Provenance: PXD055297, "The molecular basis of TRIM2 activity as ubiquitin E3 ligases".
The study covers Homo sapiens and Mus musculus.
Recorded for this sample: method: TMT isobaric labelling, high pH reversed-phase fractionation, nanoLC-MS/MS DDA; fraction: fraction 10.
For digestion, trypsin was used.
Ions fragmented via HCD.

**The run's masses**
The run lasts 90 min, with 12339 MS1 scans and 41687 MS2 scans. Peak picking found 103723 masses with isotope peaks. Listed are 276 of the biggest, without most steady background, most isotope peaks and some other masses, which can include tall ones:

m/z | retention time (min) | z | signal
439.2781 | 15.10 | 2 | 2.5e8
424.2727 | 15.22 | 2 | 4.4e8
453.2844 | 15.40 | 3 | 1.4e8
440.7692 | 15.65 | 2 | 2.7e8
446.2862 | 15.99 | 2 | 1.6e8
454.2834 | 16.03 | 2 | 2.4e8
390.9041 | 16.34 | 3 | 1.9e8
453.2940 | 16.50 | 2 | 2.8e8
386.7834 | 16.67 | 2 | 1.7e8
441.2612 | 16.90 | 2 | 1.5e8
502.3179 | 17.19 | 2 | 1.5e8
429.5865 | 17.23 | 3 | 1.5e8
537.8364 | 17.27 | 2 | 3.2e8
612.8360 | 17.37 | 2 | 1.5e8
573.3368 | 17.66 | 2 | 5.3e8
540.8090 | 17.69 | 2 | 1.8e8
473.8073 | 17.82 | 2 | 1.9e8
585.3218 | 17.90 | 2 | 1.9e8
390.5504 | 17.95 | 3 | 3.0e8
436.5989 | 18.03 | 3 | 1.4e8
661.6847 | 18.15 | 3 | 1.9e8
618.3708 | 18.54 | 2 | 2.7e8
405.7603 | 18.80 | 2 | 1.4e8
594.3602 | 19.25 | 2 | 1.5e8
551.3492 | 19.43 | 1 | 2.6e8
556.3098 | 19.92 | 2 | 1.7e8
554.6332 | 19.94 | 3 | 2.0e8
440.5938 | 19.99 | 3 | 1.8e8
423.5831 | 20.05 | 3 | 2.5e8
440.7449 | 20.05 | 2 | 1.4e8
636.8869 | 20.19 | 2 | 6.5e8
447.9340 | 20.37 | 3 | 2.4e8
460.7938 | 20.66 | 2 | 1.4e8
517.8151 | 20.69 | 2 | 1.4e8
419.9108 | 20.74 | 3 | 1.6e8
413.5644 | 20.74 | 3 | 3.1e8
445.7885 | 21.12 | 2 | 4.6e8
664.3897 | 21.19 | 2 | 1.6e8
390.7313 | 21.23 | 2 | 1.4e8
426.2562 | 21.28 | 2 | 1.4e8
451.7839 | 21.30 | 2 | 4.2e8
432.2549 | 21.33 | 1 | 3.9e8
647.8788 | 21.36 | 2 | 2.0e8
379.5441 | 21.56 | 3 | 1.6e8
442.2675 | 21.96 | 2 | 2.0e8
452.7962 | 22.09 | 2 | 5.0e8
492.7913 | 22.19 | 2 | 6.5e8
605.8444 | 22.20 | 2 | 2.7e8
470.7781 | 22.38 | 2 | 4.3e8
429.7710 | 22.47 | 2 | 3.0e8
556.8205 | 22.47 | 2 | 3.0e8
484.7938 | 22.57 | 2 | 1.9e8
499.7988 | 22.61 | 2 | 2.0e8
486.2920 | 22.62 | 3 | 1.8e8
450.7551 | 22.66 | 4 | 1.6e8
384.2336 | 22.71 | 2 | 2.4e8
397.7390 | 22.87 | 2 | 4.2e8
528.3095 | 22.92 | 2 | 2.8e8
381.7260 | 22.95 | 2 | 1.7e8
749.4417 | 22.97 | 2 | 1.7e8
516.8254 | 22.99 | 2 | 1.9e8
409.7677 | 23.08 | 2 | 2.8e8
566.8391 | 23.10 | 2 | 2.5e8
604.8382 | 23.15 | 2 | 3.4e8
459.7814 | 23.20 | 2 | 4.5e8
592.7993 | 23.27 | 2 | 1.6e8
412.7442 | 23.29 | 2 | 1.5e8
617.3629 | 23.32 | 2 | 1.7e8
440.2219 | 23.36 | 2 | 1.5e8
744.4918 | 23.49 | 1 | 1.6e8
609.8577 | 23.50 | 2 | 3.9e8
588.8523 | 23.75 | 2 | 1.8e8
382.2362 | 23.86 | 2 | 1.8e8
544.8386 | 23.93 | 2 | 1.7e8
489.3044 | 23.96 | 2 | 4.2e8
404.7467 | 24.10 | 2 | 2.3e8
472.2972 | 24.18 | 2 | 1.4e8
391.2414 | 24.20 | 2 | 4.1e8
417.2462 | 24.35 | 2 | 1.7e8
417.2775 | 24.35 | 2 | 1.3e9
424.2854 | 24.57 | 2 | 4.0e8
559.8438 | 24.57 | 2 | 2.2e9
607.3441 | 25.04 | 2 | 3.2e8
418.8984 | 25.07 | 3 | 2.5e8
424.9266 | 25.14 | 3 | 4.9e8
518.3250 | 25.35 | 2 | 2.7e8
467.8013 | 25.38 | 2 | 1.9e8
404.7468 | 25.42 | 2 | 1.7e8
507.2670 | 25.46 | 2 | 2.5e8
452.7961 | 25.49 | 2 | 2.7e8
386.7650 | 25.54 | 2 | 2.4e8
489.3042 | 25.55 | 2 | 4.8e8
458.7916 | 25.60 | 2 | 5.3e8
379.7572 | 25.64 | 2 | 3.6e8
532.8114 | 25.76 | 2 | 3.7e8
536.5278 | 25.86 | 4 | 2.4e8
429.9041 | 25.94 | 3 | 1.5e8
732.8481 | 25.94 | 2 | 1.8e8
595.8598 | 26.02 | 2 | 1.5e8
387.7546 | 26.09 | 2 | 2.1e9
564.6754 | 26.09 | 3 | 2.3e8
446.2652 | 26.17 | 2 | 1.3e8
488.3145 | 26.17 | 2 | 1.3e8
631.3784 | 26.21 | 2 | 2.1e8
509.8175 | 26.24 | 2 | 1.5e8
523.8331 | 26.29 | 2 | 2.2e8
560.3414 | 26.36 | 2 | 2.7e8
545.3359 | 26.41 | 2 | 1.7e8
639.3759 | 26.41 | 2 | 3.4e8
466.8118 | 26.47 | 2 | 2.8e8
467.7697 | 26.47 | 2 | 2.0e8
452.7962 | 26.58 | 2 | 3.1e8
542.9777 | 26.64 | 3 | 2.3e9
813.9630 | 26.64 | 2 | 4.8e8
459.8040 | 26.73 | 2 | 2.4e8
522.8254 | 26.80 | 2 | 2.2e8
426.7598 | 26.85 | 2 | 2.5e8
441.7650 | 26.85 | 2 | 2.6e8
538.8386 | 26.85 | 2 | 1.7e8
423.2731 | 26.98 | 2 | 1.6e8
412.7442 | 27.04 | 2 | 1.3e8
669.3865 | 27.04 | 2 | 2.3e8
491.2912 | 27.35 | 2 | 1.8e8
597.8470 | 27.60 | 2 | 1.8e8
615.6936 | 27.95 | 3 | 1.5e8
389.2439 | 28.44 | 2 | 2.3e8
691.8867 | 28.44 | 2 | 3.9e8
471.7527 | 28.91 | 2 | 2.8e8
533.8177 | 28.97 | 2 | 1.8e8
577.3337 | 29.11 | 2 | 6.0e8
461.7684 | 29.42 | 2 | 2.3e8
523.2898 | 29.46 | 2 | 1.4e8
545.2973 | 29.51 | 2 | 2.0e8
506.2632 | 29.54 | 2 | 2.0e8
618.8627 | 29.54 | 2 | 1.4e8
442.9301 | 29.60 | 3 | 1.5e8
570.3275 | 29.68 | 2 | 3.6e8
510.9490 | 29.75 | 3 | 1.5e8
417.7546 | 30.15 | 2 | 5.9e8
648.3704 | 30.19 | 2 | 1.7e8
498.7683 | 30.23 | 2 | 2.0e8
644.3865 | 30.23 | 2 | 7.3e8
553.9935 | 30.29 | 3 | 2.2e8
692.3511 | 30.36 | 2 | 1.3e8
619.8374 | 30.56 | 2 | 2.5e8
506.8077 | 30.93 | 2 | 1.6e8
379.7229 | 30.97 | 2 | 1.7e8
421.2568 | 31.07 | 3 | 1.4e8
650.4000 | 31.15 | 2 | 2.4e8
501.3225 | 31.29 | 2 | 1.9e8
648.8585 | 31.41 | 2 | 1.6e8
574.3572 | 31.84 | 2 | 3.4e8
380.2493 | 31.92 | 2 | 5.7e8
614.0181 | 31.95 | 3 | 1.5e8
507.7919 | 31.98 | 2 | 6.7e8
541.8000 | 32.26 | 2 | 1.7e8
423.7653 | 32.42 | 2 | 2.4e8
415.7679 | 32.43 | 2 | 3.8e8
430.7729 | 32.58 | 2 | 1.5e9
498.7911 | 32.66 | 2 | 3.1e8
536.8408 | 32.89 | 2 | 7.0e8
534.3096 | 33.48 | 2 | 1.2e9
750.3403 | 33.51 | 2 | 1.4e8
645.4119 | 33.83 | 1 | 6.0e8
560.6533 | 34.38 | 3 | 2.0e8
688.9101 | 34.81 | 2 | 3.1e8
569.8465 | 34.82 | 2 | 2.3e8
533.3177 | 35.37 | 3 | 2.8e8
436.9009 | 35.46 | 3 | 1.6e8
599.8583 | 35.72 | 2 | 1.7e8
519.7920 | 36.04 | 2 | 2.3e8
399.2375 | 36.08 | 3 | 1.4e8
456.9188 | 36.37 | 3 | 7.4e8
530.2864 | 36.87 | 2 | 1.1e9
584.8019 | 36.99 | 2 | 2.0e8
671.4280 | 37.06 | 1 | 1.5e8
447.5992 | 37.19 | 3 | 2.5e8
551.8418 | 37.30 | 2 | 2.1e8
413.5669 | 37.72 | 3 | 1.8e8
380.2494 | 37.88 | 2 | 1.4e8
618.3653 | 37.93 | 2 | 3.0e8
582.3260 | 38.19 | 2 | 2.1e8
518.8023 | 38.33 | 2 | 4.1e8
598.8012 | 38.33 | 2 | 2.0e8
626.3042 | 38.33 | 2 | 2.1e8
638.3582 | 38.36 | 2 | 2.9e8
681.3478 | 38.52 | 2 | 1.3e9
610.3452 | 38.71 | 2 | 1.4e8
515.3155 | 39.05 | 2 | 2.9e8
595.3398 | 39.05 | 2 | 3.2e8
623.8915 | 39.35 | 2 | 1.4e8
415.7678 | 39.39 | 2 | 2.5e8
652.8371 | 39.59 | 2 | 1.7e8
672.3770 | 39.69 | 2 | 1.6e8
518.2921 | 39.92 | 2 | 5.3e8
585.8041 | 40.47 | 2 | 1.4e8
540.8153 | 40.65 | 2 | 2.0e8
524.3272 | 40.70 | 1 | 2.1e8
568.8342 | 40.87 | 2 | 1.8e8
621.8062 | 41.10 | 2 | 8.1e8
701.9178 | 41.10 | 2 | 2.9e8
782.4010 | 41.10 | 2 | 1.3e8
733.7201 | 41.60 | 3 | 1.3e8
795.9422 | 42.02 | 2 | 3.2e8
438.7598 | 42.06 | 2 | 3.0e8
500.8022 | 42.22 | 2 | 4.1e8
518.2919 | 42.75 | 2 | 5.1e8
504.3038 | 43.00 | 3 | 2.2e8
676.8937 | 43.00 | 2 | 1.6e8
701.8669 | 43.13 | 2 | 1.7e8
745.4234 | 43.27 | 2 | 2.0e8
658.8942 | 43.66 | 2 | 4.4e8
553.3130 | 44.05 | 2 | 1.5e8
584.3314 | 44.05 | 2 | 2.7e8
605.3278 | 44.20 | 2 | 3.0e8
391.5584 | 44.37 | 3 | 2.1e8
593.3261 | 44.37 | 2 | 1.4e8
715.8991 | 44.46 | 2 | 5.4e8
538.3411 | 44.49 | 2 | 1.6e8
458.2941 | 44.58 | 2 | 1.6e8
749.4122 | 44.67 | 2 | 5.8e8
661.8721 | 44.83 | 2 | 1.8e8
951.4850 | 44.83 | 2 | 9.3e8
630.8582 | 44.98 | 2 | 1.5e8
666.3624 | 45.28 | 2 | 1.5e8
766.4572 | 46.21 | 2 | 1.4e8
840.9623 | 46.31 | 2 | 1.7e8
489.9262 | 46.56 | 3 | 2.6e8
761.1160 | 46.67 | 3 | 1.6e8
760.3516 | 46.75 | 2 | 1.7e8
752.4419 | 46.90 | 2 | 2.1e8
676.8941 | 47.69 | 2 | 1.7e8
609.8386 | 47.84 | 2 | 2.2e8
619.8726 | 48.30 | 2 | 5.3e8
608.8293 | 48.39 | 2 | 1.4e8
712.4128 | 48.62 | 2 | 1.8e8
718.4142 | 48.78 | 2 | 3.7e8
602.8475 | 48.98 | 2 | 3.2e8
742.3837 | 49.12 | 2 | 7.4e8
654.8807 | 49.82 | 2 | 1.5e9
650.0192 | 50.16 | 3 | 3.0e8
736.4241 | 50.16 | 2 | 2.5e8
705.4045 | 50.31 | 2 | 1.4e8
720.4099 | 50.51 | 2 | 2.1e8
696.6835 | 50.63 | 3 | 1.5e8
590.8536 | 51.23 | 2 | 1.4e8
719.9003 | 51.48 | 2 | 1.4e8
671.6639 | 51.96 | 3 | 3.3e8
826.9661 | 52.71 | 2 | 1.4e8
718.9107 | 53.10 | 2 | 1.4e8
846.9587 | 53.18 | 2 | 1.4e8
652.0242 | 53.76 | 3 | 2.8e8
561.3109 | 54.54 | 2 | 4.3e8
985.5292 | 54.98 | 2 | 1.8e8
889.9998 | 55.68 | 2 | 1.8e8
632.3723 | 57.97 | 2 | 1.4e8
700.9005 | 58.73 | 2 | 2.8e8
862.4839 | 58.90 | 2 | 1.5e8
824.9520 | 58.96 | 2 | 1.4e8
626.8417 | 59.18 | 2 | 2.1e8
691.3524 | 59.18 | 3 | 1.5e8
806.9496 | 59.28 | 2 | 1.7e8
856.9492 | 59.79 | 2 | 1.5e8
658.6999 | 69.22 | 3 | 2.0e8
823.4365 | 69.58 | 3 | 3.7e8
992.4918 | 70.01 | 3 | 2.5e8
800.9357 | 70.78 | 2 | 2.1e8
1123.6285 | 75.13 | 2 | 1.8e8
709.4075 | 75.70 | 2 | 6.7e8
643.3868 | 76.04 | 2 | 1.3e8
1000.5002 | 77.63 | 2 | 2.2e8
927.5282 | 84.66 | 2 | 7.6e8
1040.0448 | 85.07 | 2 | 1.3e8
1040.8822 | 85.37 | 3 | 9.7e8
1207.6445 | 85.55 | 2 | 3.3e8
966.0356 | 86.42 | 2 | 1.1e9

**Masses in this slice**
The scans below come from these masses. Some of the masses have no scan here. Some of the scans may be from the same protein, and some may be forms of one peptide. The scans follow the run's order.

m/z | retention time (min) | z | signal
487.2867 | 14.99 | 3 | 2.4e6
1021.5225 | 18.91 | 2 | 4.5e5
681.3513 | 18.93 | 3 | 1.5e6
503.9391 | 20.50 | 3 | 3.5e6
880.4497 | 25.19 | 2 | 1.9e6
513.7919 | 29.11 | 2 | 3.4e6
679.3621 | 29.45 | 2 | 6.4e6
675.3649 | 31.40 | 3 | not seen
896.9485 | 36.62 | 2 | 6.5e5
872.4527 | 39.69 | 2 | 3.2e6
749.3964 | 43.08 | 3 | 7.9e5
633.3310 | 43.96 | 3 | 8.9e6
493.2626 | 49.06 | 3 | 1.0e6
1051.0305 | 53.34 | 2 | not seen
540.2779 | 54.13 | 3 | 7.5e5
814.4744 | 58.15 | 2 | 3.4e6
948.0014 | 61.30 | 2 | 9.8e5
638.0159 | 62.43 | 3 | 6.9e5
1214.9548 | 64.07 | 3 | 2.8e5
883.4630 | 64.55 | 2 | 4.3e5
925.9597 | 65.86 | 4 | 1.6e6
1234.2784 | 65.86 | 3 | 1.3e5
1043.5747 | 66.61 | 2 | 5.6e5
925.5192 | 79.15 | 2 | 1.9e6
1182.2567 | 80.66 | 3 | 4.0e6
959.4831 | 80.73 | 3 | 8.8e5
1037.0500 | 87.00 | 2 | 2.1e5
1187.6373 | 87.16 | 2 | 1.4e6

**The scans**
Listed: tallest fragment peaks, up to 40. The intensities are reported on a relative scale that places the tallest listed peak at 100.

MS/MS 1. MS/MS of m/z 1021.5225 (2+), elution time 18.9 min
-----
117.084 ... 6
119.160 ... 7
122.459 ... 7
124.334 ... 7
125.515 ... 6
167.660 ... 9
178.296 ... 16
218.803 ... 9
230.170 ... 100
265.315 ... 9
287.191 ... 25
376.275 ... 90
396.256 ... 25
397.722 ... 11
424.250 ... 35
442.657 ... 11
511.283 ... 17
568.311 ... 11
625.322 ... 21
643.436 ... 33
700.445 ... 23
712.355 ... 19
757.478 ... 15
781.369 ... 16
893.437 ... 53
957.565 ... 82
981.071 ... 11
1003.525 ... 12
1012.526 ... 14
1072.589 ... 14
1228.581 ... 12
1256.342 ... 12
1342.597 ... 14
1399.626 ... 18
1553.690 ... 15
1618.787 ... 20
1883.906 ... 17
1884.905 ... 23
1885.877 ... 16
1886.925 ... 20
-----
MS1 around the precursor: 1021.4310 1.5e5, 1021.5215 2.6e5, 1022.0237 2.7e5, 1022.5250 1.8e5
Interpretation: [TMT6plex]-GHSGGSSGGGGGGSGGGPGIK[TMT6plex] [secure, 99%]
Protein: Fibronectin type III domain-containing protein 3B (Fndc3b, Q6NWW9)
Peak annotations:
  230.17 tag ion
  287.19 b_1
  376.28 y_1
  396.26 a_2
  424.25 b_2
  511.28 b_3
  568.31 b_4
  625.32 b_5
  643.44 y_4
  700.45 y_5
  712.36 b_6
  757.48 y_6
  781.37 b_7-18
  1012.53 parent-18^2
  1072.59 y_11
  1342.60 b_16
  1399.63 b_17
  1553.69 b_19
  1618.79 y_19

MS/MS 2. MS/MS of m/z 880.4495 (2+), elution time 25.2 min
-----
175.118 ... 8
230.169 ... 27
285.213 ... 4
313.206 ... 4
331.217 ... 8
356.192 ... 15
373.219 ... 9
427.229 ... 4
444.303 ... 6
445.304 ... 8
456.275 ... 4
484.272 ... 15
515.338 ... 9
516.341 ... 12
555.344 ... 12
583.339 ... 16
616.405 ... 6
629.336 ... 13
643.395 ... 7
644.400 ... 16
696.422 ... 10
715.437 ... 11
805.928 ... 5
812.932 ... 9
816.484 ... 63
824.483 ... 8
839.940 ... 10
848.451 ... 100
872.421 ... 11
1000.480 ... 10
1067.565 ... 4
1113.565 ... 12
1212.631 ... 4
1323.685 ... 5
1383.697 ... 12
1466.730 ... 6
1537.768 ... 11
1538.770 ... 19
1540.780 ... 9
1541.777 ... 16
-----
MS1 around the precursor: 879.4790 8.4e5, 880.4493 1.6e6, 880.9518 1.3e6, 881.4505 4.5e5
Interpretation: [TMT6plex]-M[Oxidation]GNVIQGGEGQAPTR [probable, 95%] / [TMT6plex]-M[Oxidation]GNVLQGGEGQAPTR [outside chance, 5%]
The I/L forms fit the peaks equally well.
Protein: Acetyl-CoA acetyltransferase, mitochondrial (Acat1, Q8QZT1)
Peak annotations (top candidate):
  175.12 y_1
  230.17 tag ion
  356.19 y_3-17
  373.22 y_3
  427.23 y_4-17
  484.27 b_3-64
  583.34 b_4-64
  629.34 y_6
  696.42 b_5-64
  824.48 b_6-64
  848.45 parent-64^2
  872.42 y_9
  1000.48 y_10
  1067.57 b_9-64
  1113.57 y_11
  1212.63 y_12
  1323.69 b_12-64
  1383.70 y_14
  1466.73 b_13-18

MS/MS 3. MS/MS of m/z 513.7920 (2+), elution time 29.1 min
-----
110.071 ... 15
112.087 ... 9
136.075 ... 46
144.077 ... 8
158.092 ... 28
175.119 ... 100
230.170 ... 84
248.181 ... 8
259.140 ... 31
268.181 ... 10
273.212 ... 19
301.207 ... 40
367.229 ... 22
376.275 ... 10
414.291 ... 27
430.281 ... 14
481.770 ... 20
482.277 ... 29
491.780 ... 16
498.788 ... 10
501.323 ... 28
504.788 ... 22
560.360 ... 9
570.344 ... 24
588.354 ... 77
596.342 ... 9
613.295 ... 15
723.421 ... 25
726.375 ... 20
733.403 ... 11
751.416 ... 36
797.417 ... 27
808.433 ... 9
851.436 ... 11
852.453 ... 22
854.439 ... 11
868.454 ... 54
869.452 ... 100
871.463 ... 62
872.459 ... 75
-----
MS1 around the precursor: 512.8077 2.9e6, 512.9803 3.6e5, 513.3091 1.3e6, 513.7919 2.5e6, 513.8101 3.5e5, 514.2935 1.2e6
Interpretation: [TMT6plex]-ALSSYTR [secure, 99%]
Protein: Acetyl-CoA acetyltransferase, mitochondrial (Acat1, Q8QZT1)
Peak annotations:
  112.09 R-17 immonium
  136.08 Y immonium
  158.09 y_1-17
  175.12 y_1
  230.17 tag ion
  259.14 y_2-17
  273.21 a_1
  301.21 b_1
  414.29 b_2
  501.32 b_3
  504.79 parent-18^2
  560.36 a_4
  570.34 b_4-18
  588.35 b_4
  613.30 y_5
  723.42 a_5
  726.38 y_6
  733.40 b_5-18
  751.42 b_5

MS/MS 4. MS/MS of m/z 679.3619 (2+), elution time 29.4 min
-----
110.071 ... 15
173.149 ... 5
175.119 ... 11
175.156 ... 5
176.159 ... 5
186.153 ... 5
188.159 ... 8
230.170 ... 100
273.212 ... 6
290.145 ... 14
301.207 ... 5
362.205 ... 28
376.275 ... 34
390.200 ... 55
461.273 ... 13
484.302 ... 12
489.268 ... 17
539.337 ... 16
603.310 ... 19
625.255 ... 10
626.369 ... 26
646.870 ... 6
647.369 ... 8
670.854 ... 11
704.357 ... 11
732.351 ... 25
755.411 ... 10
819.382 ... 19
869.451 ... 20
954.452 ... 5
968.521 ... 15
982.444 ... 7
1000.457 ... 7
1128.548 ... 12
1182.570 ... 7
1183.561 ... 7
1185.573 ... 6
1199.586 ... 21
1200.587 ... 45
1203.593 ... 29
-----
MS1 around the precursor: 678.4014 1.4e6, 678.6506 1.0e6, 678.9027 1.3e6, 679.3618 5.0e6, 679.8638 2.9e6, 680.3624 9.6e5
Interpretation: [TMT6plex]-C[Carbamidomethyl]VNESYK[TMT6plex] [secure, 99%]
Protein: Palmitoyl-protein thioesterase 1 (Ppt1, O88531)
Peak annotations:
  230.17 tag ion
  362.21 a_1
  376.28 y_1
  390.20 b_1
  461.27 a_2
  489.27 b_2
  539.34 y_2
  603.31 b_3
  626.37 y_3
  704.36 a_4
  732.35 b_4
  755.41 y_4
  819.38 b_5
  869.45 y_5
  954.45 a_6
  968.52 y_6
  982.44 b_6

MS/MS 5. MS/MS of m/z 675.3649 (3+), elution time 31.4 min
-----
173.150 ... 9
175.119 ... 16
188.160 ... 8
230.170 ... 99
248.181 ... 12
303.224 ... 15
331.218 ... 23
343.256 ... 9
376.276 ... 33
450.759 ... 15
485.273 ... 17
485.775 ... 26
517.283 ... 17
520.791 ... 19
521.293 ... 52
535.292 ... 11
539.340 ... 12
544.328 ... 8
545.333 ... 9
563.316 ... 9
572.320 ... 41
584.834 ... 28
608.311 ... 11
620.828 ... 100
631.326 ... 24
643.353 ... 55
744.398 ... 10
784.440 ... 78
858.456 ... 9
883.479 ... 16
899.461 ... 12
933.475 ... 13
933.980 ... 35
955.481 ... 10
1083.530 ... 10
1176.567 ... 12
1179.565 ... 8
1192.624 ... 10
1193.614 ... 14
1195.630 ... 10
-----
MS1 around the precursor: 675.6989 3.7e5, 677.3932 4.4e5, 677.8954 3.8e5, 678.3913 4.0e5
Interpretation: [TMT6plex]-TGENLRPQN[Deamidated]GSTYK[TMT6plex] [secure, 99%]
Protein: Zinc finger protein castor homolog 1 (Casz1, Q9CWL2)
Peak annotations:
  230.17 tag ion
  303.22 a_1
  331.22 b_1
  376.28 y_1
  450.76 b_6^2
  517.28 b_3
  539.34 y_2
  563.32 b_8^2
  620.83 b_9^2
  631.33 b_4
  784.44 y_5
  883.48 b_6-17
  899.46 y_6

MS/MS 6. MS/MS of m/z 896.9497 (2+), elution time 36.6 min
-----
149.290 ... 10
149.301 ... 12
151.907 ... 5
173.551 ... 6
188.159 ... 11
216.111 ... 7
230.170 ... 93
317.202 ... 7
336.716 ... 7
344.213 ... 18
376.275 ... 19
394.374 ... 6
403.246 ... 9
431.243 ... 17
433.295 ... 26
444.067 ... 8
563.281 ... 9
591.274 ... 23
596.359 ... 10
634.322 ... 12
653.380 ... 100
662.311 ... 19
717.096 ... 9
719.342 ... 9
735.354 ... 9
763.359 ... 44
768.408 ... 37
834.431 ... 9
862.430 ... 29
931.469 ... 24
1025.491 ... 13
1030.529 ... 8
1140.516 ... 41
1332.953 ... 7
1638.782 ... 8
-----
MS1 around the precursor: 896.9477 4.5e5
Interpretation: [TMT6plex]-NSC[Carbamidomethyl]ATVYN[Deamidated]GYGK[TMT6plex] [secure, 99%]
Protein: Fibronectin type III domain-containing protein 3B (Fndc3b, Q6NWW9)
Peak annotations:
  230.17 tag ion
  344.21 b_1
  376.28 y_1
  403.25 a_2
  431.24 b_2
  433.30 y_2
  563.28 a_3
  591.27 b_3
  596.36 y_3
  653.38 y_4
  662.31 b_4
  763.36 b_5
  768.41 y_5
  834.43 a_6
  862.43 b_6
  931.47 y_6
  1025.49 b_7
  1030.53 y_7
  1140.52 b_8

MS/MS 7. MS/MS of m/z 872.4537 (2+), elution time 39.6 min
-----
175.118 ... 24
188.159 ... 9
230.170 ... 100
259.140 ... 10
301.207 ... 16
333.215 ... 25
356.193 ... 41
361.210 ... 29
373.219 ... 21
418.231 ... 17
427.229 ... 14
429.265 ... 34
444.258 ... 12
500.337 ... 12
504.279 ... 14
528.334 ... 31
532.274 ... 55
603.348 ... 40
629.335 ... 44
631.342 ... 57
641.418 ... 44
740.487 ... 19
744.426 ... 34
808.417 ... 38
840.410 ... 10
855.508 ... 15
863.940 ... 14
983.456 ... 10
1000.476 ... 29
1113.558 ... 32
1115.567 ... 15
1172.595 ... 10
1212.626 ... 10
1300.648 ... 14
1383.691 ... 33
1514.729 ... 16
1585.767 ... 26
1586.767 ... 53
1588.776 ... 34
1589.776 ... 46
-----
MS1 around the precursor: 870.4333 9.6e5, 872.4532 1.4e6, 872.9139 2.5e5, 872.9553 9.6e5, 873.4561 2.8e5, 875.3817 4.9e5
Relative to scan 2, the neutral mass is about 15.99 Da lighter. The peaks in common include scan 2's y_1, y_3, y_6, y_10, y_11, y_12 and y_14.
Interpretation: [TMT6plex]-MGNVIQGGEGQAPTR [probable, 95%] / [TMT6plex]-MGNVLQGGEGQAPTR [outside chance, 5%]
The I/L forms fit the peaks equally well.
Protein: Acetyl-CoA acetyltransferase, mitochondrial (Acat1, Q8QZT1)
Peak annotations (top candidate):
  175.12 y_1
  230.17 tag ion
  259.14 y_2-17
  333.22 a_1
  356.19 y_3-17
  361.21 b_1
  373.22 y_3
  418.23 b_2
  427.23 y_4-17
  444.26 y_4
  504.28 a_3
  532.27 b_3
  603.35 a_4
  629.34 y_6
  631.34 b_4
  744.43 b_5
  863.94 parent-17^2
  983.46 y_10-17
  1000.48 y_10
  1113.56 y_11
  1115.57 b_9
  1172.60 b_10
  1212.63 y_12
  1300.65 b_11
  1383.69 y_14

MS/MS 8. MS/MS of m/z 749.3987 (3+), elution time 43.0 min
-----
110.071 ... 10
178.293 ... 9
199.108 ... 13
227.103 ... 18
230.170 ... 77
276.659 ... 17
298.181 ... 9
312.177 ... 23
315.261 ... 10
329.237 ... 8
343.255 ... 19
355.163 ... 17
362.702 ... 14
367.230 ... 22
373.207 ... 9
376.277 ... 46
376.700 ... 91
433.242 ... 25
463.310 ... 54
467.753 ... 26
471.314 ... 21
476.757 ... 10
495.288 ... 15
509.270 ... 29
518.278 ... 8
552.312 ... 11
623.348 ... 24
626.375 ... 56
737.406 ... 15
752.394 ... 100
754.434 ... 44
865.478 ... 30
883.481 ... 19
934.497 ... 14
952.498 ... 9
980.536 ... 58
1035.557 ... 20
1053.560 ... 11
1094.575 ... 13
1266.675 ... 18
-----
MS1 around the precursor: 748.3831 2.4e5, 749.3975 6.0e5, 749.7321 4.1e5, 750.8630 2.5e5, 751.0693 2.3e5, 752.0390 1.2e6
Interpretation: [TMT6plex]-HGAGAEISTVNPEQYSK[TMT6plex] [secure, 99%]
Protein: Phosphatidylinositol 5-phosphate 4-kinase type-2 beta (Pip4k2b, Q80XI4) (or a close relative)
Peak annotations:
  110.07 H immonium
  199.11 int PE-28
  227.10 int PE
  230.17 tag ion
  276.66 b_4^2
  312.18 b_5^2
  355.16 int PEQ
  367.23 b_1
  376.28 y_1
  376.70 b_6^2
  433.24 b_7^2
  463.31 y_2
  467.75 b_8-18^2
  476.76 b_8^2
  495.29 b_3
  518.28 b_9-18^2
  552.31 b_4
  623.35 b_5
  626.38 y_3
  737.41 y_4-17
  752.39 b_6
  754.43 y_4
  865.48 b_7
  883.48 y_5
  934.50 b_8-18
  980.54 y_6
  1035.56 b_9-18
  1053.56 b_9
  1094.58 y_7
  1266.68 b_11

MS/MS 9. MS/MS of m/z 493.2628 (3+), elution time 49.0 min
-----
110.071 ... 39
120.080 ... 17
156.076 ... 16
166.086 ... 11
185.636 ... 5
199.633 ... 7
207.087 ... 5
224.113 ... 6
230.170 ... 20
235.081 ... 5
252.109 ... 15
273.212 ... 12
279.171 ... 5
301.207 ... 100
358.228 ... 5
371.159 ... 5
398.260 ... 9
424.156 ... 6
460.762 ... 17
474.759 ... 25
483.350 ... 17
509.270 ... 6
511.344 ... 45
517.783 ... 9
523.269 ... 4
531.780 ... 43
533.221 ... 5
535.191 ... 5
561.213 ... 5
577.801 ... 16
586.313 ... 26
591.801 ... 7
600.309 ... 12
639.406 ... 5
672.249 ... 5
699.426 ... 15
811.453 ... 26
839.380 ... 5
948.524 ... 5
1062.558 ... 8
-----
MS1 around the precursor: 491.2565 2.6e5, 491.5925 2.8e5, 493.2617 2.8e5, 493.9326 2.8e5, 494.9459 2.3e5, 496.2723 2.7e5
Interpretation: [TMT6plex]-APLQGDHNHLF [secure, 99%]
Protein: RNA polymerase-associated protein LEO1 (Leo1, Q5XJE5)
Peak annotations:
  110.07 H immonium
  120.08 F immonium
  166.09 y_1
  224.11 int HN-28
  230.17 tag ion
  252.11 int HN
  273.21 a_1
  279.17 y_2
  301.21 b_1
  398.26 b_2
  424.16 int GDHN
  474.76 b_7^2
  483.35 a_3
  511.34 b_3
  523.27 b_8-17^2
  531.78 b_8^2
  591.80 b_9-17^2
  600.31 b_9^2
  639.41 b_4
  811.45 b_6
  839.38 y_7
  1062.56 b_8

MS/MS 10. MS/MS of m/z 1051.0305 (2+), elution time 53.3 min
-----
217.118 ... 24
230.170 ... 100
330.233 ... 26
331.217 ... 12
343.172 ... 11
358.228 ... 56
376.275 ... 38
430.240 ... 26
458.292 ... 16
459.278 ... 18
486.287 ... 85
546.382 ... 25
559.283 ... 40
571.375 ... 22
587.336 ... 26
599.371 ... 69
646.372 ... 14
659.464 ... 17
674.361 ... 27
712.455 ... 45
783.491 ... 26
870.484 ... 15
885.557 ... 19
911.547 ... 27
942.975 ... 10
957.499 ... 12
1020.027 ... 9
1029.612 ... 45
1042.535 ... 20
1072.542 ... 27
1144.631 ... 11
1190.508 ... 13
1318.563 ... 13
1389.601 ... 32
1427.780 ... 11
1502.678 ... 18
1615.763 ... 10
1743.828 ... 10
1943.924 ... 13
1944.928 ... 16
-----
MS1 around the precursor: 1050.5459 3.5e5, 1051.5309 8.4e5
Interpretation: [TMT6plex]-QQLIAQMQQEDEGRPT [secure, 99%]
Protein: DnaJ homolog subfamily C member 17 (Dnajc17, Q91WT4)
Peak annotations:
  217.12 y_2
  230.17 tag ion
  330.23 a_1
  343.17 int EGR
  358.23 b_1
  430.24 y_4
  458.29 a_2
  486.29 b_2
  559.28 y_5
  571.38 a_3
  599.37 b_3
  712.46 b_4
  783.49 b_5
  911.55 b_6
  942.98 b_14^2
  1190.51 y_10
  1318.56 y_11
  1389.60 y_12
  1502.68 y_13
  1615.76 y_14
  1743.83 y_15

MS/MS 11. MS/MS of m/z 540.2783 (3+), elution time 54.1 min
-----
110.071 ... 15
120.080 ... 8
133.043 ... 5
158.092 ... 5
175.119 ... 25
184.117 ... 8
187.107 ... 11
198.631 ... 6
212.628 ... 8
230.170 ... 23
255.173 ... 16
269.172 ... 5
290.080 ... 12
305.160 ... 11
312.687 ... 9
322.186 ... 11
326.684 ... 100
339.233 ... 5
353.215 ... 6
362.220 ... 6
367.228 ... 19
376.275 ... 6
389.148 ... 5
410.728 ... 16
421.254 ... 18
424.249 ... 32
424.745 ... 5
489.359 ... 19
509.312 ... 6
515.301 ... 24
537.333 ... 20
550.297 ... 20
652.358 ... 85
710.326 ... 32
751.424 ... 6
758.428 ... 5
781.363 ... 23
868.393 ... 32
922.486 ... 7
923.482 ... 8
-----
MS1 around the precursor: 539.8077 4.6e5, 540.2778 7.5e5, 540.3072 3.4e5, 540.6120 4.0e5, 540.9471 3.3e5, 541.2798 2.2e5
Interpretation: [TMT6plex]-HGLDVSAC[Carbamidomethyl]EVFR [secure, 99%]
Protein: Coronin-2B (Coro2b, Q8BH44)
Peak annotations:
  110.07 H immonium
  120.08 F immonium
  133.04 C(cam) immonium
  158.09 y_1-17
  175.12 y_1
  184.12 b_1^2
  187.11 int VS
  212.63 b_2^2
  230.17 tag ion
  269.17 b_3^2
  290.08 int C[Carbamidomethyl]E
  305.16 y_2-17
  322.19 y_2
  326.68 b_4^2
  339.23 a_1
  367.23 b_1
  389.15 int C[Carbamidomethyl]EV
  410.73 b_6-18^2
  421.25 y_3
  424.25 b_2
  537.33 b_3
  550.30 y_4
  652.36 b_4
  710.33 y_5
  751.42 b_5
  781.36 y_6
  868.39 y_7

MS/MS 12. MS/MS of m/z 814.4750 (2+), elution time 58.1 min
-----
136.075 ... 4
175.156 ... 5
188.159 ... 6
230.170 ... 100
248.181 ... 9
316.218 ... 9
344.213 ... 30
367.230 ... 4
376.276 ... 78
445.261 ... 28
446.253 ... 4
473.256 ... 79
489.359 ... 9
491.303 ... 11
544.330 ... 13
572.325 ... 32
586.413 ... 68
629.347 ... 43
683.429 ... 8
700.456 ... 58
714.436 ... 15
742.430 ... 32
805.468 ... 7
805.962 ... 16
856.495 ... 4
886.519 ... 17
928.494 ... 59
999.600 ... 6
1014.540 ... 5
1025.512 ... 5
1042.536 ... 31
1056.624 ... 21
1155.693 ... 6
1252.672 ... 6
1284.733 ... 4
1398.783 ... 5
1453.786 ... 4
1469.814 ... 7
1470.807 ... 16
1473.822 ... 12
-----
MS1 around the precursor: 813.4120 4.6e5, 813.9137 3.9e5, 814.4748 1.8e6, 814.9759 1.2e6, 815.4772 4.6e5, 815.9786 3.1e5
Interpretation: [TMT6plex]-NEVGLADNPLK[TMT6plex] [secure, 99%]
Protein: DnaJ homolog subfamily C member 17 (Dnajc17, Q91WT4)
Peak annotations:
  230.17 tag ion
  316.22 a_1
  344.21 b_1
  376.28 y_1
  445.26 a_2
  473.26 b_2
  489.36 y_2
  491.30 y_7-18^2
  544.33 a_3
  572.33 b_3
  586.41 y_3
  629.35 b_4
  683.43 y_4-17
  700.46 y_4
  714.44 a_5
  742.43 b_5
  805.47 parent-18^2
  805.96 parent-17^2
  886.52 y_6
  928.49 b_7
  999.60 y_7
  1014.54 a_8
  1025.51 b_8-17
  1042.54 b_8
  1056.62 y_8
  1155.69 y_9
  1252.67 b_10
  1284.73 y_10

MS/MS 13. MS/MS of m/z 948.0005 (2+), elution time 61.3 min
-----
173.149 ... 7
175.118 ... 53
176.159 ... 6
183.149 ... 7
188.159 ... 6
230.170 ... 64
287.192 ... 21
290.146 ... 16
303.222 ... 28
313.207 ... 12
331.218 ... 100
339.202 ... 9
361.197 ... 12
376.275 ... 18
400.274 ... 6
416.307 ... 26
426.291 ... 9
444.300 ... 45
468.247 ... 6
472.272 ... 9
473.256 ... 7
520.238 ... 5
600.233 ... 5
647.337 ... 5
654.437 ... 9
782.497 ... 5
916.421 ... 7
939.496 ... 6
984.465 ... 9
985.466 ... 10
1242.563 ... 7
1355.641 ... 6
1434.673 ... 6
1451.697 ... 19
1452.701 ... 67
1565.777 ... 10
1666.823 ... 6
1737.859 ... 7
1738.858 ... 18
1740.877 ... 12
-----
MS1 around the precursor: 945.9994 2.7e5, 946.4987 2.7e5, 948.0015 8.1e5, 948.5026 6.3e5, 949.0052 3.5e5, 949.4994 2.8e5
Interpretation: [TMT6plex]-TIPLQESTLYTEDR [secure, 99%]
Protein: Palmitoyl-protein thioesterase 1 (Ppt1, O88531)
Peak annotations:
  175.12 y_1
  230.17 tag ion
  290.15 y_2
  303.22 a_1
  331.22 b_1
  339.20 int PLQ
  416.31 a_2
  426.29 b_2-18
  444.30 b_2
  468.25 int PLQE
  520.24 y_4
  654.44 b_4
  782.50 b_5
  939.50 parent-17^2
  984.47 y_8
  985.47 y_8 M+1
  1434.67 y_12-17
  1451.70 y_12

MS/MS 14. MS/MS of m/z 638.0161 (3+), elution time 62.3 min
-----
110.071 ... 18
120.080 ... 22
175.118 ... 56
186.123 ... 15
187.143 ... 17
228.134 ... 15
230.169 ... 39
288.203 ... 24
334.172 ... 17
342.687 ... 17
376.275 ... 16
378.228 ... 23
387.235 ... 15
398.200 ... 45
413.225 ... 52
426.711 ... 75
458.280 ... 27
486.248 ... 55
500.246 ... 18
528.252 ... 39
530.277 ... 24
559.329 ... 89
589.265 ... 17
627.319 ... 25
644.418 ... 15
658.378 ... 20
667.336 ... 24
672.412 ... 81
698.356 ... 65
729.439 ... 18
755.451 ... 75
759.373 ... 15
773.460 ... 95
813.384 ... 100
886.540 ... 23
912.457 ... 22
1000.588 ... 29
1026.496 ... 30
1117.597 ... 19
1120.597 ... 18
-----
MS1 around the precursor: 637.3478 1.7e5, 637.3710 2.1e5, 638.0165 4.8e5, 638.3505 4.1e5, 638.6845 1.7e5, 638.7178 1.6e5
Interpretation: [TMT6plex]-VETITLNVDAVDTHR [secure, 99%]
Protein: 6-phosphofructo-2-kinase/fructose-2,6-bisphosphatase 2 (Pfkfb2, P70265)
Peak annotations:
  110.07 H immonium
  175.12 y_1
  228.13 int LN
  230.17 tag ion
  413.23 y_3
  458.28 b_2
  528.25 y_4
  559.33 b_3
  627.32 y_5
  644.42 a_4
  672.41 b_4
  698.36 y_6
  755.45 b_5-18
  773.46 b_5
  813.38 y_7
  886.54 b_6
  912.46 y_8
  1000.59 b_7
  1026.50 y_9

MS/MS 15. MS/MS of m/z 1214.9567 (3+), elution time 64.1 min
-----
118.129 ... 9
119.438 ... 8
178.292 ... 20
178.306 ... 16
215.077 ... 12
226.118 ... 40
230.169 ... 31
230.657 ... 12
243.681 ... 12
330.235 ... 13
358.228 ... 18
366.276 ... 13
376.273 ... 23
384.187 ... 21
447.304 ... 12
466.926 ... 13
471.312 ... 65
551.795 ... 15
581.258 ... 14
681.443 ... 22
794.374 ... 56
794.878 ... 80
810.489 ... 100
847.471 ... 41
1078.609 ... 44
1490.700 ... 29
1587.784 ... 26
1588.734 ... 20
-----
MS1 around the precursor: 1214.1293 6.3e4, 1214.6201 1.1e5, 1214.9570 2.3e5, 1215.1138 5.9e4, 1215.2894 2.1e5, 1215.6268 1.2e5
Interpretation: [TMT6plex]-QLPLEPGNPTGQISPQPAPPQEEC[Carbamidomethyl]PSSEAK[TMT6plex] as its M+1 isotope [probable, 90%]
Protein: MAP7 domain-containing protein 1 (Map7d1, A2AJI0)
Peak annotations:
  226.12 int PQ
  230.17 tag ion
  330.24 a_1
  358.23 b_1
  376.27 y_1
  384.19 int PTGQ
  471.31 b_2
  581.26 int PPQEE
  681.44 b_4
  794.37 y_12^2
  794.88 y_12^2 M+1
  810.49 b_5
  847.47 y_6
  1078.61 b_8
  1490.70 y_11

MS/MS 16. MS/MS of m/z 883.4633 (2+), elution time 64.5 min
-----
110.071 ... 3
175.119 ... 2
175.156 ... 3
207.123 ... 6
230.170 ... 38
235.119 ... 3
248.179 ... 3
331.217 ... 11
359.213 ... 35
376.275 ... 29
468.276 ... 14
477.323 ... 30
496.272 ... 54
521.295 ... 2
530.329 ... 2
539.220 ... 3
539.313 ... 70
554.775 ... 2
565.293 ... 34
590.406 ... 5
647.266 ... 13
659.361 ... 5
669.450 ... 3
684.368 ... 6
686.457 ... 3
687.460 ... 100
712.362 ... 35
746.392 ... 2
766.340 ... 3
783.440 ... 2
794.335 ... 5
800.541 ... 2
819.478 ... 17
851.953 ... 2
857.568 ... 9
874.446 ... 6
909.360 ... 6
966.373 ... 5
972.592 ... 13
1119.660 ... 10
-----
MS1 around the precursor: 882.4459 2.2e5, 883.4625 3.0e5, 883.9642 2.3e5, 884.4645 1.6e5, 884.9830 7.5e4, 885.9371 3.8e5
Interpretation: [TMT6plex]-EHC[Trioxidation]FDGIPITK[TMT6plex] [probable, 90%]
Protein: Coronin-2B (Coro2b, Q8BH44)
Peak annotations:
  110.07 H immonium
  230.17 tag ion
  331.22 a_1
  359.21 b_1
  376.28 y_1
  468.28 a_2
  477.32 y_2
  496.27 b_2
  590.41 y_3
  647.27 b_3
  669.45 y_4-18
  687.46 y_4
  766.34 a_4
  794.34 b_4
  800.54 y_5
  857.57 y_6
  909.36 b_5
  966.37 b_6
  972.59 y_7
  1119.66 y_8

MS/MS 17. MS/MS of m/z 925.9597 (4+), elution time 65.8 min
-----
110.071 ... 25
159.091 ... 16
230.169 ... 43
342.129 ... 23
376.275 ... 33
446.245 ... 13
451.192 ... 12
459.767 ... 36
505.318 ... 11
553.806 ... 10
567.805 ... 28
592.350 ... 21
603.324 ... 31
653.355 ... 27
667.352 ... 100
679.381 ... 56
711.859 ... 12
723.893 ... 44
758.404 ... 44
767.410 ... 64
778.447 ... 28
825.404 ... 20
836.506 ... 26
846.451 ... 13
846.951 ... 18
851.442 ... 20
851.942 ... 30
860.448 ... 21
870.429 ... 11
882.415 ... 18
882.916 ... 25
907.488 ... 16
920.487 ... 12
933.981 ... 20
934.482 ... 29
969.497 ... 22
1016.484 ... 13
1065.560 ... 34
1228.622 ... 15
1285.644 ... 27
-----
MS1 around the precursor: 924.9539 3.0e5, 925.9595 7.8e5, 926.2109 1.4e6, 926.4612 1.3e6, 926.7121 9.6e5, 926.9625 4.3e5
Interpretation: [TMT6plex]-TDK[TMT6plex]DSEAQISWFAPEDHGYGTEVSSEK[TMT6plex] [secure, 99%]
Protein: ATP-dependent DNA/RNA helicase DHX36 (Dhx36, Q8VHK9)
Peak annotations:
  110.07 H immonium
  159.09 W immonium
  230.17 tag ion
  342.13 int PED
  376.28 y_1
  446.25 b_2
  459.77 b_4^2
  505.32 y_2
  567.81 b_6^2
  592.35 y_3
  603.32 b_7^2
  667.35 b_8^2
  679.38 y_4
  711.86 y_11^2
  723.89 b_9^2
  758.40 b_10-18^2
  767.41 b_10^2
  778.45 y_5
  851.44 b_11-18^2
  851.94 b_11-17^2
  860.45 b_11^2
  882.42 y_14^2
  882.92 y_14^2 M+1
  907.49 y_6
  933.98 b_12^2
  934.48 b_12^2 M+1
  969.50 b_13^2
  1065.56 y_8
  1228.62 y_9
  1285.64 y_10

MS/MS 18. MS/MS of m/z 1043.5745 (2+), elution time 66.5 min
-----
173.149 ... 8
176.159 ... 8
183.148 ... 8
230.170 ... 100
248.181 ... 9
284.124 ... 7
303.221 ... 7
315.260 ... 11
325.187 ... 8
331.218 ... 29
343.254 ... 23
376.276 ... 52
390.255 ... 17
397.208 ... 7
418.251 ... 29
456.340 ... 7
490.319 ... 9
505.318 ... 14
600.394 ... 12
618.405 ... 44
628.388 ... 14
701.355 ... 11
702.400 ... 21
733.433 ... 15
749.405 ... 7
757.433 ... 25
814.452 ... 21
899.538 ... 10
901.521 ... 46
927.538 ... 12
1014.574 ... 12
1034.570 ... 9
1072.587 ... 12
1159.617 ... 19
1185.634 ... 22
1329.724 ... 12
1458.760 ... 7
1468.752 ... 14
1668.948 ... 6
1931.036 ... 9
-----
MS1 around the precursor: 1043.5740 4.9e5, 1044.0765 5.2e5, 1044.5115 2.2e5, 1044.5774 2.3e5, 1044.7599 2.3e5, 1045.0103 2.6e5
Interpretation: [TMT6plex]-TSPIEGLSGNPADLEK[TMT6plex] [secure, 99%]
Protein: Plasma membrane calcium-transporting ATPase 4 (Atp2b4, Q6Q477)
Peak annotations:
  230.17 tag ion
  284.12 int PAD
  303.22 a_1
  331.22 b_1
  376.28 y_1
  390.26 a_2
  397.21 int PIEG
  418.25 b_2
  505.32 y_2
  600.39 y_3-18
  618.41 y_3
  628.39 b_4
  733.43 y_4
  757.43 b_5
  814.45 b_6
  899.54 a_7
  901.52 y_6
  927.54 b_7
  1014.57 b_8
  1034.57 parent-18^2
  1072.59 y_8
  1159.62 y_9
  1185.63 b_10
  1329.72 y_11
  1458.76 y_12
  1468.75 b_13

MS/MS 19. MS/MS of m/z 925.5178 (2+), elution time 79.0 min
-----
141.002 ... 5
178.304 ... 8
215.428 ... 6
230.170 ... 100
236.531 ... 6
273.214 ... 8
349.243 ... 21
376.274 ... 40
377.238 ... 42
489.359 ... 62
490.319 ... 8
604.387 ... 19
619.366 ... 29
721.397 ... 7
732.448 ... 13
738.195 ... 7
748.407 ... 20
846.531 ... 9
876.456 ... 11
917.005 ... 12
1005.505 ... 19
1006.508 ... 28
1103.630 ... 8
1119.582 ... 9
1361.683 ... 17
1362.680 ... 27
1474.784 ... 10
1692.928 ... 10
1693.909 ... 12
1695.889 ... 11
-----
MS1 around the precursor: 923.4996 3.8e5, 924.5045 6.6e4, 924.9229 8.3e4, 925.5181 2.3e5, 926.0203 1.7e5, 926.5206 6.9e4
Interpretation: [TMT6plex]-FLEEQEIQDLK[TMT6plex] [secure, 99%]
Protein: 6-phosphofructo-2-kinase/fructose-2,6-bisphosphatase 2 (Pfkfb2, P70265)
Peak annotations:
  230.17 tag ion
  349.24 a_1
  376.27 y_1
  377.24 b_1
  489.36 y_2
  490.32 b_2
  604.39 y_3
  619.37 b_3
  732.45 y_4
  748.41 b_4
  876.46 b_5
  917.01 parent-17^2
  1005.51 b_6
  1361.68 b_9
  1362.68 b_9 M+1
  1474.78 b_10

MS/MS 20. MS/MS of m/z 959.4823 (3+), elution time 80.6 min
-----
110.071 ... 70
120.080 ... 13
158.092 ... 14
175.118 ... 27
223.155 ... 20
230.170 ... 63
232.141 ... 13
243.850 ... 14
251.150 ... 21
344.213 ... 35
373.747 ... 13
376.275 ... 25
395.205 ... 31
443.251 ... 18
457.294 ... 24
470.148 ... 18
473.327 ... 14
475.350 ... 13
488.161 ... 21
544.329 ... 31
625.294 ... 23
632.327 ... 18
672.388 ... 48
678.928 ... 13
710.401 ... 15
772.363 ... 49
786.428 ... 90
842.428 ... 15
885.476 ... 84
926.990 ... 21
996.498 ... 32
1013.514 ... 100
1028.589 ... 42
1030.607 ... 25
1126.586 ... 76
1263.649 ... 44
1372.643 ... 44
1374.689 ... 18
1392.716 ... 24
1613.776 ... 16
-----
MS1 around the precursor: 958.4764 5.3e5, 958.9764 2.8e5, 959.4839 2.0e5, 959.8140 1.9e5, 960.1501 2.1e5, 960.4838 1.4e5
Interpretation: [TMT6plex]-NLSQNVQEDDLQHLQLFTEYGR [secure, 99%]
Protein: Atlastin-1 (Atl1, Q8BH66)
Peak annotations:
  110.07 H immonium
  120.08 F immonium
  158.09 y_1-17
  175.12 y_1
  223.16 int HL-28
  230.17 tag ion
  232.14 y_2
  251.15 int HL
  344.21 b_1
  395.21 y_3
  457.29 b_2
  488.16 int QEDD
  544.33 b_3
  625.29 y_5
  632.33 y_10^2
  672.39 b_4
  772.36 y_6
  786.43 b_5
  996.50 b_15^2
  1013.51 y_8
  1126.59 y_9
  1263.65 y_10
  1372.64 b_10
  1374.69 y_11-17
  1613.78 b_12

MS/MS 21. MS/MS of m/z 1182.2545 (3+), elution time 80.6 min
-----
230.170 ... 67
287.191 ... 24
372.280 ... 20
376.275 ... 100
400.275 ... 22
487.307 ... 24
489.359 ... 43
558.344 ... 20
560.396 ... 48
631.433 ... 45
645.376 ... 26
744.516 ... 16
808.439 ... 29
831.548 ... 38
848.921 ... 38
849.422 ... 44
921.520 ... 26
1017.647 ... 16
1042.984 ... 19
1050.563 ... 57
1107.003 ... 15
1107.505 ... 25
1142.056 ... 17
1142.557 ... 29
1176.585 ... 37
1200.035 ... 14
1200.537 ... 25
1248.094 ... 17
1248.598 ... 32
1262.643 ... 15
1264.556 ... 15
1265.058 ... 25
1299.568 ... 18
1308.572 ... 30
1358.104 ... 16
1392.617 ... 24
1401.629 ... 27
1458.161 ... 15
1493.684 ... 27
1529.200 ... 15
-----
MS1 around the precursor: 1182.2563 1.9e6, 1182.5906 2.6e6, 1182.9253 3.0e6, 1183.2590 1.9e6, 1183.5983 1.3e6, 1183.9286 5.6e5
Interpretation: [TMT6plex]-GLSASYLEPDRYDEEEEGEESVSLAAIK[TMT6plex] [secure, 99%]
Protein: RNA polymerase-associated protein LEO1 (Leo1, Q5XJE5)
Peak annotations:
  230.17 tag ion
  287.19 b_1
  372.28 a_2
  376.28 y_1
  400.28 b_2
  487.31 b_3
  489.36 y_2
  558.34 b_4
  560.40 y_3
  631.43 y_4
  645.38 b_5
  744.52 y_5
  808.44 b_6
  831.55 y_6
  848.92 b_13^2
  849.42 b_13^2 M+1
  921.52 b_7
  1017.65 y_8
  1050.56 b_8
  1107.00 b_17^2
  1107.51 b_17^2 M+1
  1142.06 y_18^2
  1142.56 y_18^2 M+1
  1176.59 parent-17^3
  1200.04 b_19^2
  1200.54 b_19^2 M+1
  1248.09 y_20^2
  1248.60 y_20^2 M+1
  1262.64 b_10
  1264.56 b_20^2
  1265.06 b_20^2 M+1
  1299.57 b_21-17^2
  1392.62 b_23-17^2

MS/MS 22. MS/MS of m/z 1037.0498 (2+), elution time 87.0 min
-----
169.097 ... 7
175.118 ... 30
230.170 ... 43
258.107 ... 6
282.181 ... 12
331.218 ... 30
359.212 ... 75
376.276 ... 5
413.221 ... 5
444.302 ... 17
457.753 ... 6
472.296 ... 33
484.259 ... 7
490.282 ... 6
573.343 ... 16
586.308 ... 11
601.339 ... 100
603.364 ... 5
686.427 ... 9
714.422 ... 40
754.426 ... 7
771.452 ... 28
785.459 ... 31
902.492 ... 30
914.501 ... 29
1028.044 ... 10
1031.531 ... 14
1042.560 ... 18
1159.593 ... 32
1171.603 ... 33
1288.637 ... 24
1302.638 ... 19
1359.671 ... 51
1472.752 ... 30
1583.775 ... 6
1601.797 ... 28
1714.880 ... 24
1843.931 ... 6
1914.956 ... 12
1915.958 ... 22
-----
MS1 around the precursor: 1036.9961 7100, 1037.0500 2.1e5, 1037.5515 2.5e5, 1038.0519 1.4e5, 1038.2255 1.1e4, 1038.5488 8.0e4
Interpretation: [TMT6plex]-EIEIAEQEMPALMALR [secure, 99%]
Protein: Putative adenosylhomocysteinase 3 (Ahcyl2, Q68FL4)
Peak annotations:
  169.10 int PA
  175.12 y_1
  230.17 tag ion
  258.11 int EQ
  282.18 int PAL
  331.22 a_1
  359.21 b_1
  413.22 int MPAL
  444.30 a_2
  472.30 b_2
  484.26 int PALMA
  490.28 y_4
  573.34 a_3
  601.34 b_3
  603.36 y_5
  686.43 a_4
  714.42 b_4
  754.43 y_7-17
  771.45 y_7
  785.46 b_5
  902.49 y_8
  914.50 b_6
  1028.04 parent-18^2
  1031.53 y_9
  1042.56 b_7
  1159.59 y_10
  1171.60 b_8
  1288.64 y_11
  1302.64 b_9
  1359.67 y_12
  1472.75 y_13
  1583.78 y_14-18
  1601.80 y_14

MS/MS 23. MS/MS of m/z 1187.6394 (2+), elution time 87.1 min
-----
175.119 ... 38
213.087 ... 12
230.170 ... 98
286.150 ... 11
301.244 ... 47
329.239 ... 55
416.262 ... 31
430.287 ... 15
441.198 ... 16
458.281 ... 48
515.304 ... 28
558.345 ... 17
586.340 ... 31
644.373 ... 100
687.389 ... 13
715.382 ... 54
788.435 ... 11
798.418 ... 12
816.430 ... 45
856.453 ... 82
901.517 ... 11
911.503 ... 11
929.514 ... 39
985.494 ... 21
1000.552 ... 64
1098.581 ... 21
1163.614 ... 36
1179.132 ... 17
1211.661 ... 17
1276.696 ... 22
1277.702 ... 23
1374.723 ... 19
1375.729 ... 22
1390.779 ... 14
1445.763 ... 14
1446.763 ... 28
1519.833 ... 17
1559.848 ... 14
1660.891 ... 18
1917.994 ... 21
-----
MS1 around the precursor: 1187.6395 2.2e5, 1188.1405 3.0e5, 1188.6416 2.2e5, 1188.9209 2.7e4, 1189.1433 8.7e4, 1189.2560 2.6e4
Interpretation: [TMT6plex]-VEGAETLAYLIEPDVELQR [secure, 99%]
Protein: Armadillo repeat-containing protein 8 (Armc8, Q9DBR3)
Peak annotations:
  175.12 y_1
  213.09 int PD
  230.17 tag ion
  286.15 y_2-17
  301.24 a_1
  329.24 b_1
  416.26 y_3
  430.29 a_2
  441.20 int EPDV
  458.28 b_2
  515.30 b_3
  558.35 a_4
  586.34 b_4
  644.37 y_5
  687.39 a_5
  715.38 b_5
  788.44 a_6
  798.42 b_6-18
  816.43 b_6
  856.45 y_7
  901.52 a_7
  911.50 b_7-18
  929.51 b_7
  985.49 y_8
  1000.55 b_8
  1098.58 y_9
  1163.61 b_9
  1179.13 parent-17^2
  1211.66 y_10
  1276.70 b_10
  1277.70 b_10 M+1
  1374.72 y_11
  1375.73 y_11 M+1
  1445.76 y_12

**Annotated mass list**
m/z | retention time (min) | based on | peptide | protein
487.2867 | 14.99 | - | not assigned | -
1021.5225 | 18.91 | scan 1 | [TMT6plex]-GHSGGSSGGGGGGSGGGPGIK[TMT6plex] | Fndc3b
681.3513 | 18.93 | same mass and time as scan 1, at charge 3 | [TMT6plex]-GHSGGSSGGGGGGSGGGPGIK[TMT6plex] | Fndc3b
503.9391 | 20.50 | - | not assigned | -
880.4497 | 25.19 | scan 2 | [TMT6plex]-M[Oxidation]GNVIQGGEGQAPTR | Acat1
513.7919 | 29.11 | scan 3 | [TMT6plex]-ALSSYTR | Acat1
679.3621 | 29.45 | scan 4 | [TMT6plex]-C[Carbamidomethyl]VNESYK[TMT6plex] | Ppt1
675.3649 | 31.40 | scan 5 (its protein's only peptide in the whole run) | [TMT6plex]-TGENLRPQN[Deamidated]GSTYK[TMT6plex] | Casz1 (rests on one peptide)
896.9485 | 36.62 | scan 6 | [TMT6plex]-NSC[Carbamidomethyl]ATVYN[Deamidated]GYGK[TMT6plex] | Fndc3b
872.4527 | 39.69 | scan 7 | [TMT6plex]-MGNVIQGGEGQAPTR | Acat1
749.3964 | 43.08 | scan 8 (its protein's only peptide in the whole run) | [TMT6plex]-HGAGAEISTVNPEQYSK[TMT6plex] | Pip4k2b (or a close relative) (rests on one peptide)
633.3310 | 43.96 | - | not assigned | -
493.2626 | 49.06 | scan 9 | [TMT6plex]-APLQGDHNHLF | Leo1
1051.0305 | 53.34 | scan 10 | [TMT6plex]-QQLIAQMQQEDEGRPT | Dnajc17
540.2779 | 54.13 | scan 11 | [TMT6plex]-HGLDVSAC[Carbamidomethyl]EVFR | Coro2b
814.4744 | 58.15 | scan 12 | [TMT6plex]-NEVGLADNPLK[TMT6plex] | Dnajc17
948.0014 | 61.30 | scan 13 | [TMT6plex]-TIPLQESTLYTEDR | Ppt1
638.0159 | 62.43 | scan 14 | [TMT6plex]-VETITLNVDAVDTHR | Pfkfb2
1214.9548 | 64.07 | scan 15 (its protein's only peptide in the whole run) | [TMT6plex]-QLPLEPGNPTGQISPQPAPPQEEC[Carbamidomethyl]PSSEAK[TMT6plex] as its M+1 isotope | Map7d1 (rests on one peptide)
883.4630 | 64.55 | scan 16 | [TMT6plex]-EHC[Trioxidation]FDGIPITK[TMT6plex] | Coro2b
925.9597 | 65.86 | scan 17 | [TMT6plex]-TDK[TMT6plex]DSEAQISWFAPEDHGYGTEVSSEK[TMT6plex] | Dhx36
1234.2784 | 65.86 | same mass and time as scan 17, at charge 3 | [TMT6plex]-TDK[TMT6plex]DSEAQISWFAPEDHGYGTEVSSEK[TMT6plex] | Dhx36
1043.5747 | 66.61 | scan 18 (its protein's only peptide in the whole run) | [TMT6plex]-TSPIEGLSGNPADLEK[TMT6plex] | Atp2b4 (rests on one peptide)
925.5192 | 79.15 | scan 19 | [TMT6plex]-FLEEQEIQDLK[TMT6plex] | Pfkfb2
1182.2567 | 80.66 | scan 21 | [TMT6plex]-GLSASYLEPDRYDEEEEGEESVSLAAIK[TMT6plex] | Leo1
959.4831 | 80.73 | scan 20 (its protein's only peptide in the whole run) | [TMT6plex]-NLSQNVQEDDLQHLQLFTEYGR | Atl1 (rests on one peptide)
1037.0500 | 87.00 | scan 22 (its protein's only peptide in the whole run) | [TMT6plex]-EIEIAEQEMPALMALR | Ahcyl2 (rests on one peptide)
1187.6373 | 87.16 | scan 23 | [TMT6plex]-VEGAETLAYLIEPDVELQR | Armc8

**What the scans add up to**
- Scans 1 and 6: 2 peptides of Fibronectin type III domain-containing protein 3B (Fndc3b, Q6NWW9). These scans cover residues 216-248 of its 1207 residues.
- Scans 2, 3 and 7: 2 peptides of Acetyl-CoA acetyltransferase, mitochondrial (Acat1, Q8QZT1). These scans cover residues 88-102 and 212-218 of its 424 residues.
- Scans 4 and 13: 2 peptides of Palmitoyl-protein thioesterase 1 (Ppt1, O88531). These scans cover residues 210-216 and 255-268 of its 306 residues.
- Scans 9 and 21: 2 peptides of RNA polymerase-associated protein LEO1 (Leo1, Q5XJE5). These scans cover residues 463-473 and 565-592 of its 667 residues.
- Scans 10 and 12: 2 peptides of DnaJ homolog subfamily C member 17 (Dnajc17, Q91WT4). These scans cover residues 233-243 and 288-303 of its 303 residues.
- Scans 11 and 16: 2 peptides of Coronin-2B (Coro2b, Q8BH44). These scans cover residues 28-38 and 328-339 of its 480 residues.
- Scans 14 and 19: 2 peptides of 6-phosphofructo-2-kinase/fructose-2,6-bisphosphatase 2 (Pfkfb2, P70265). These scans cover residues 291-301 and 435-449 of its 519 residues.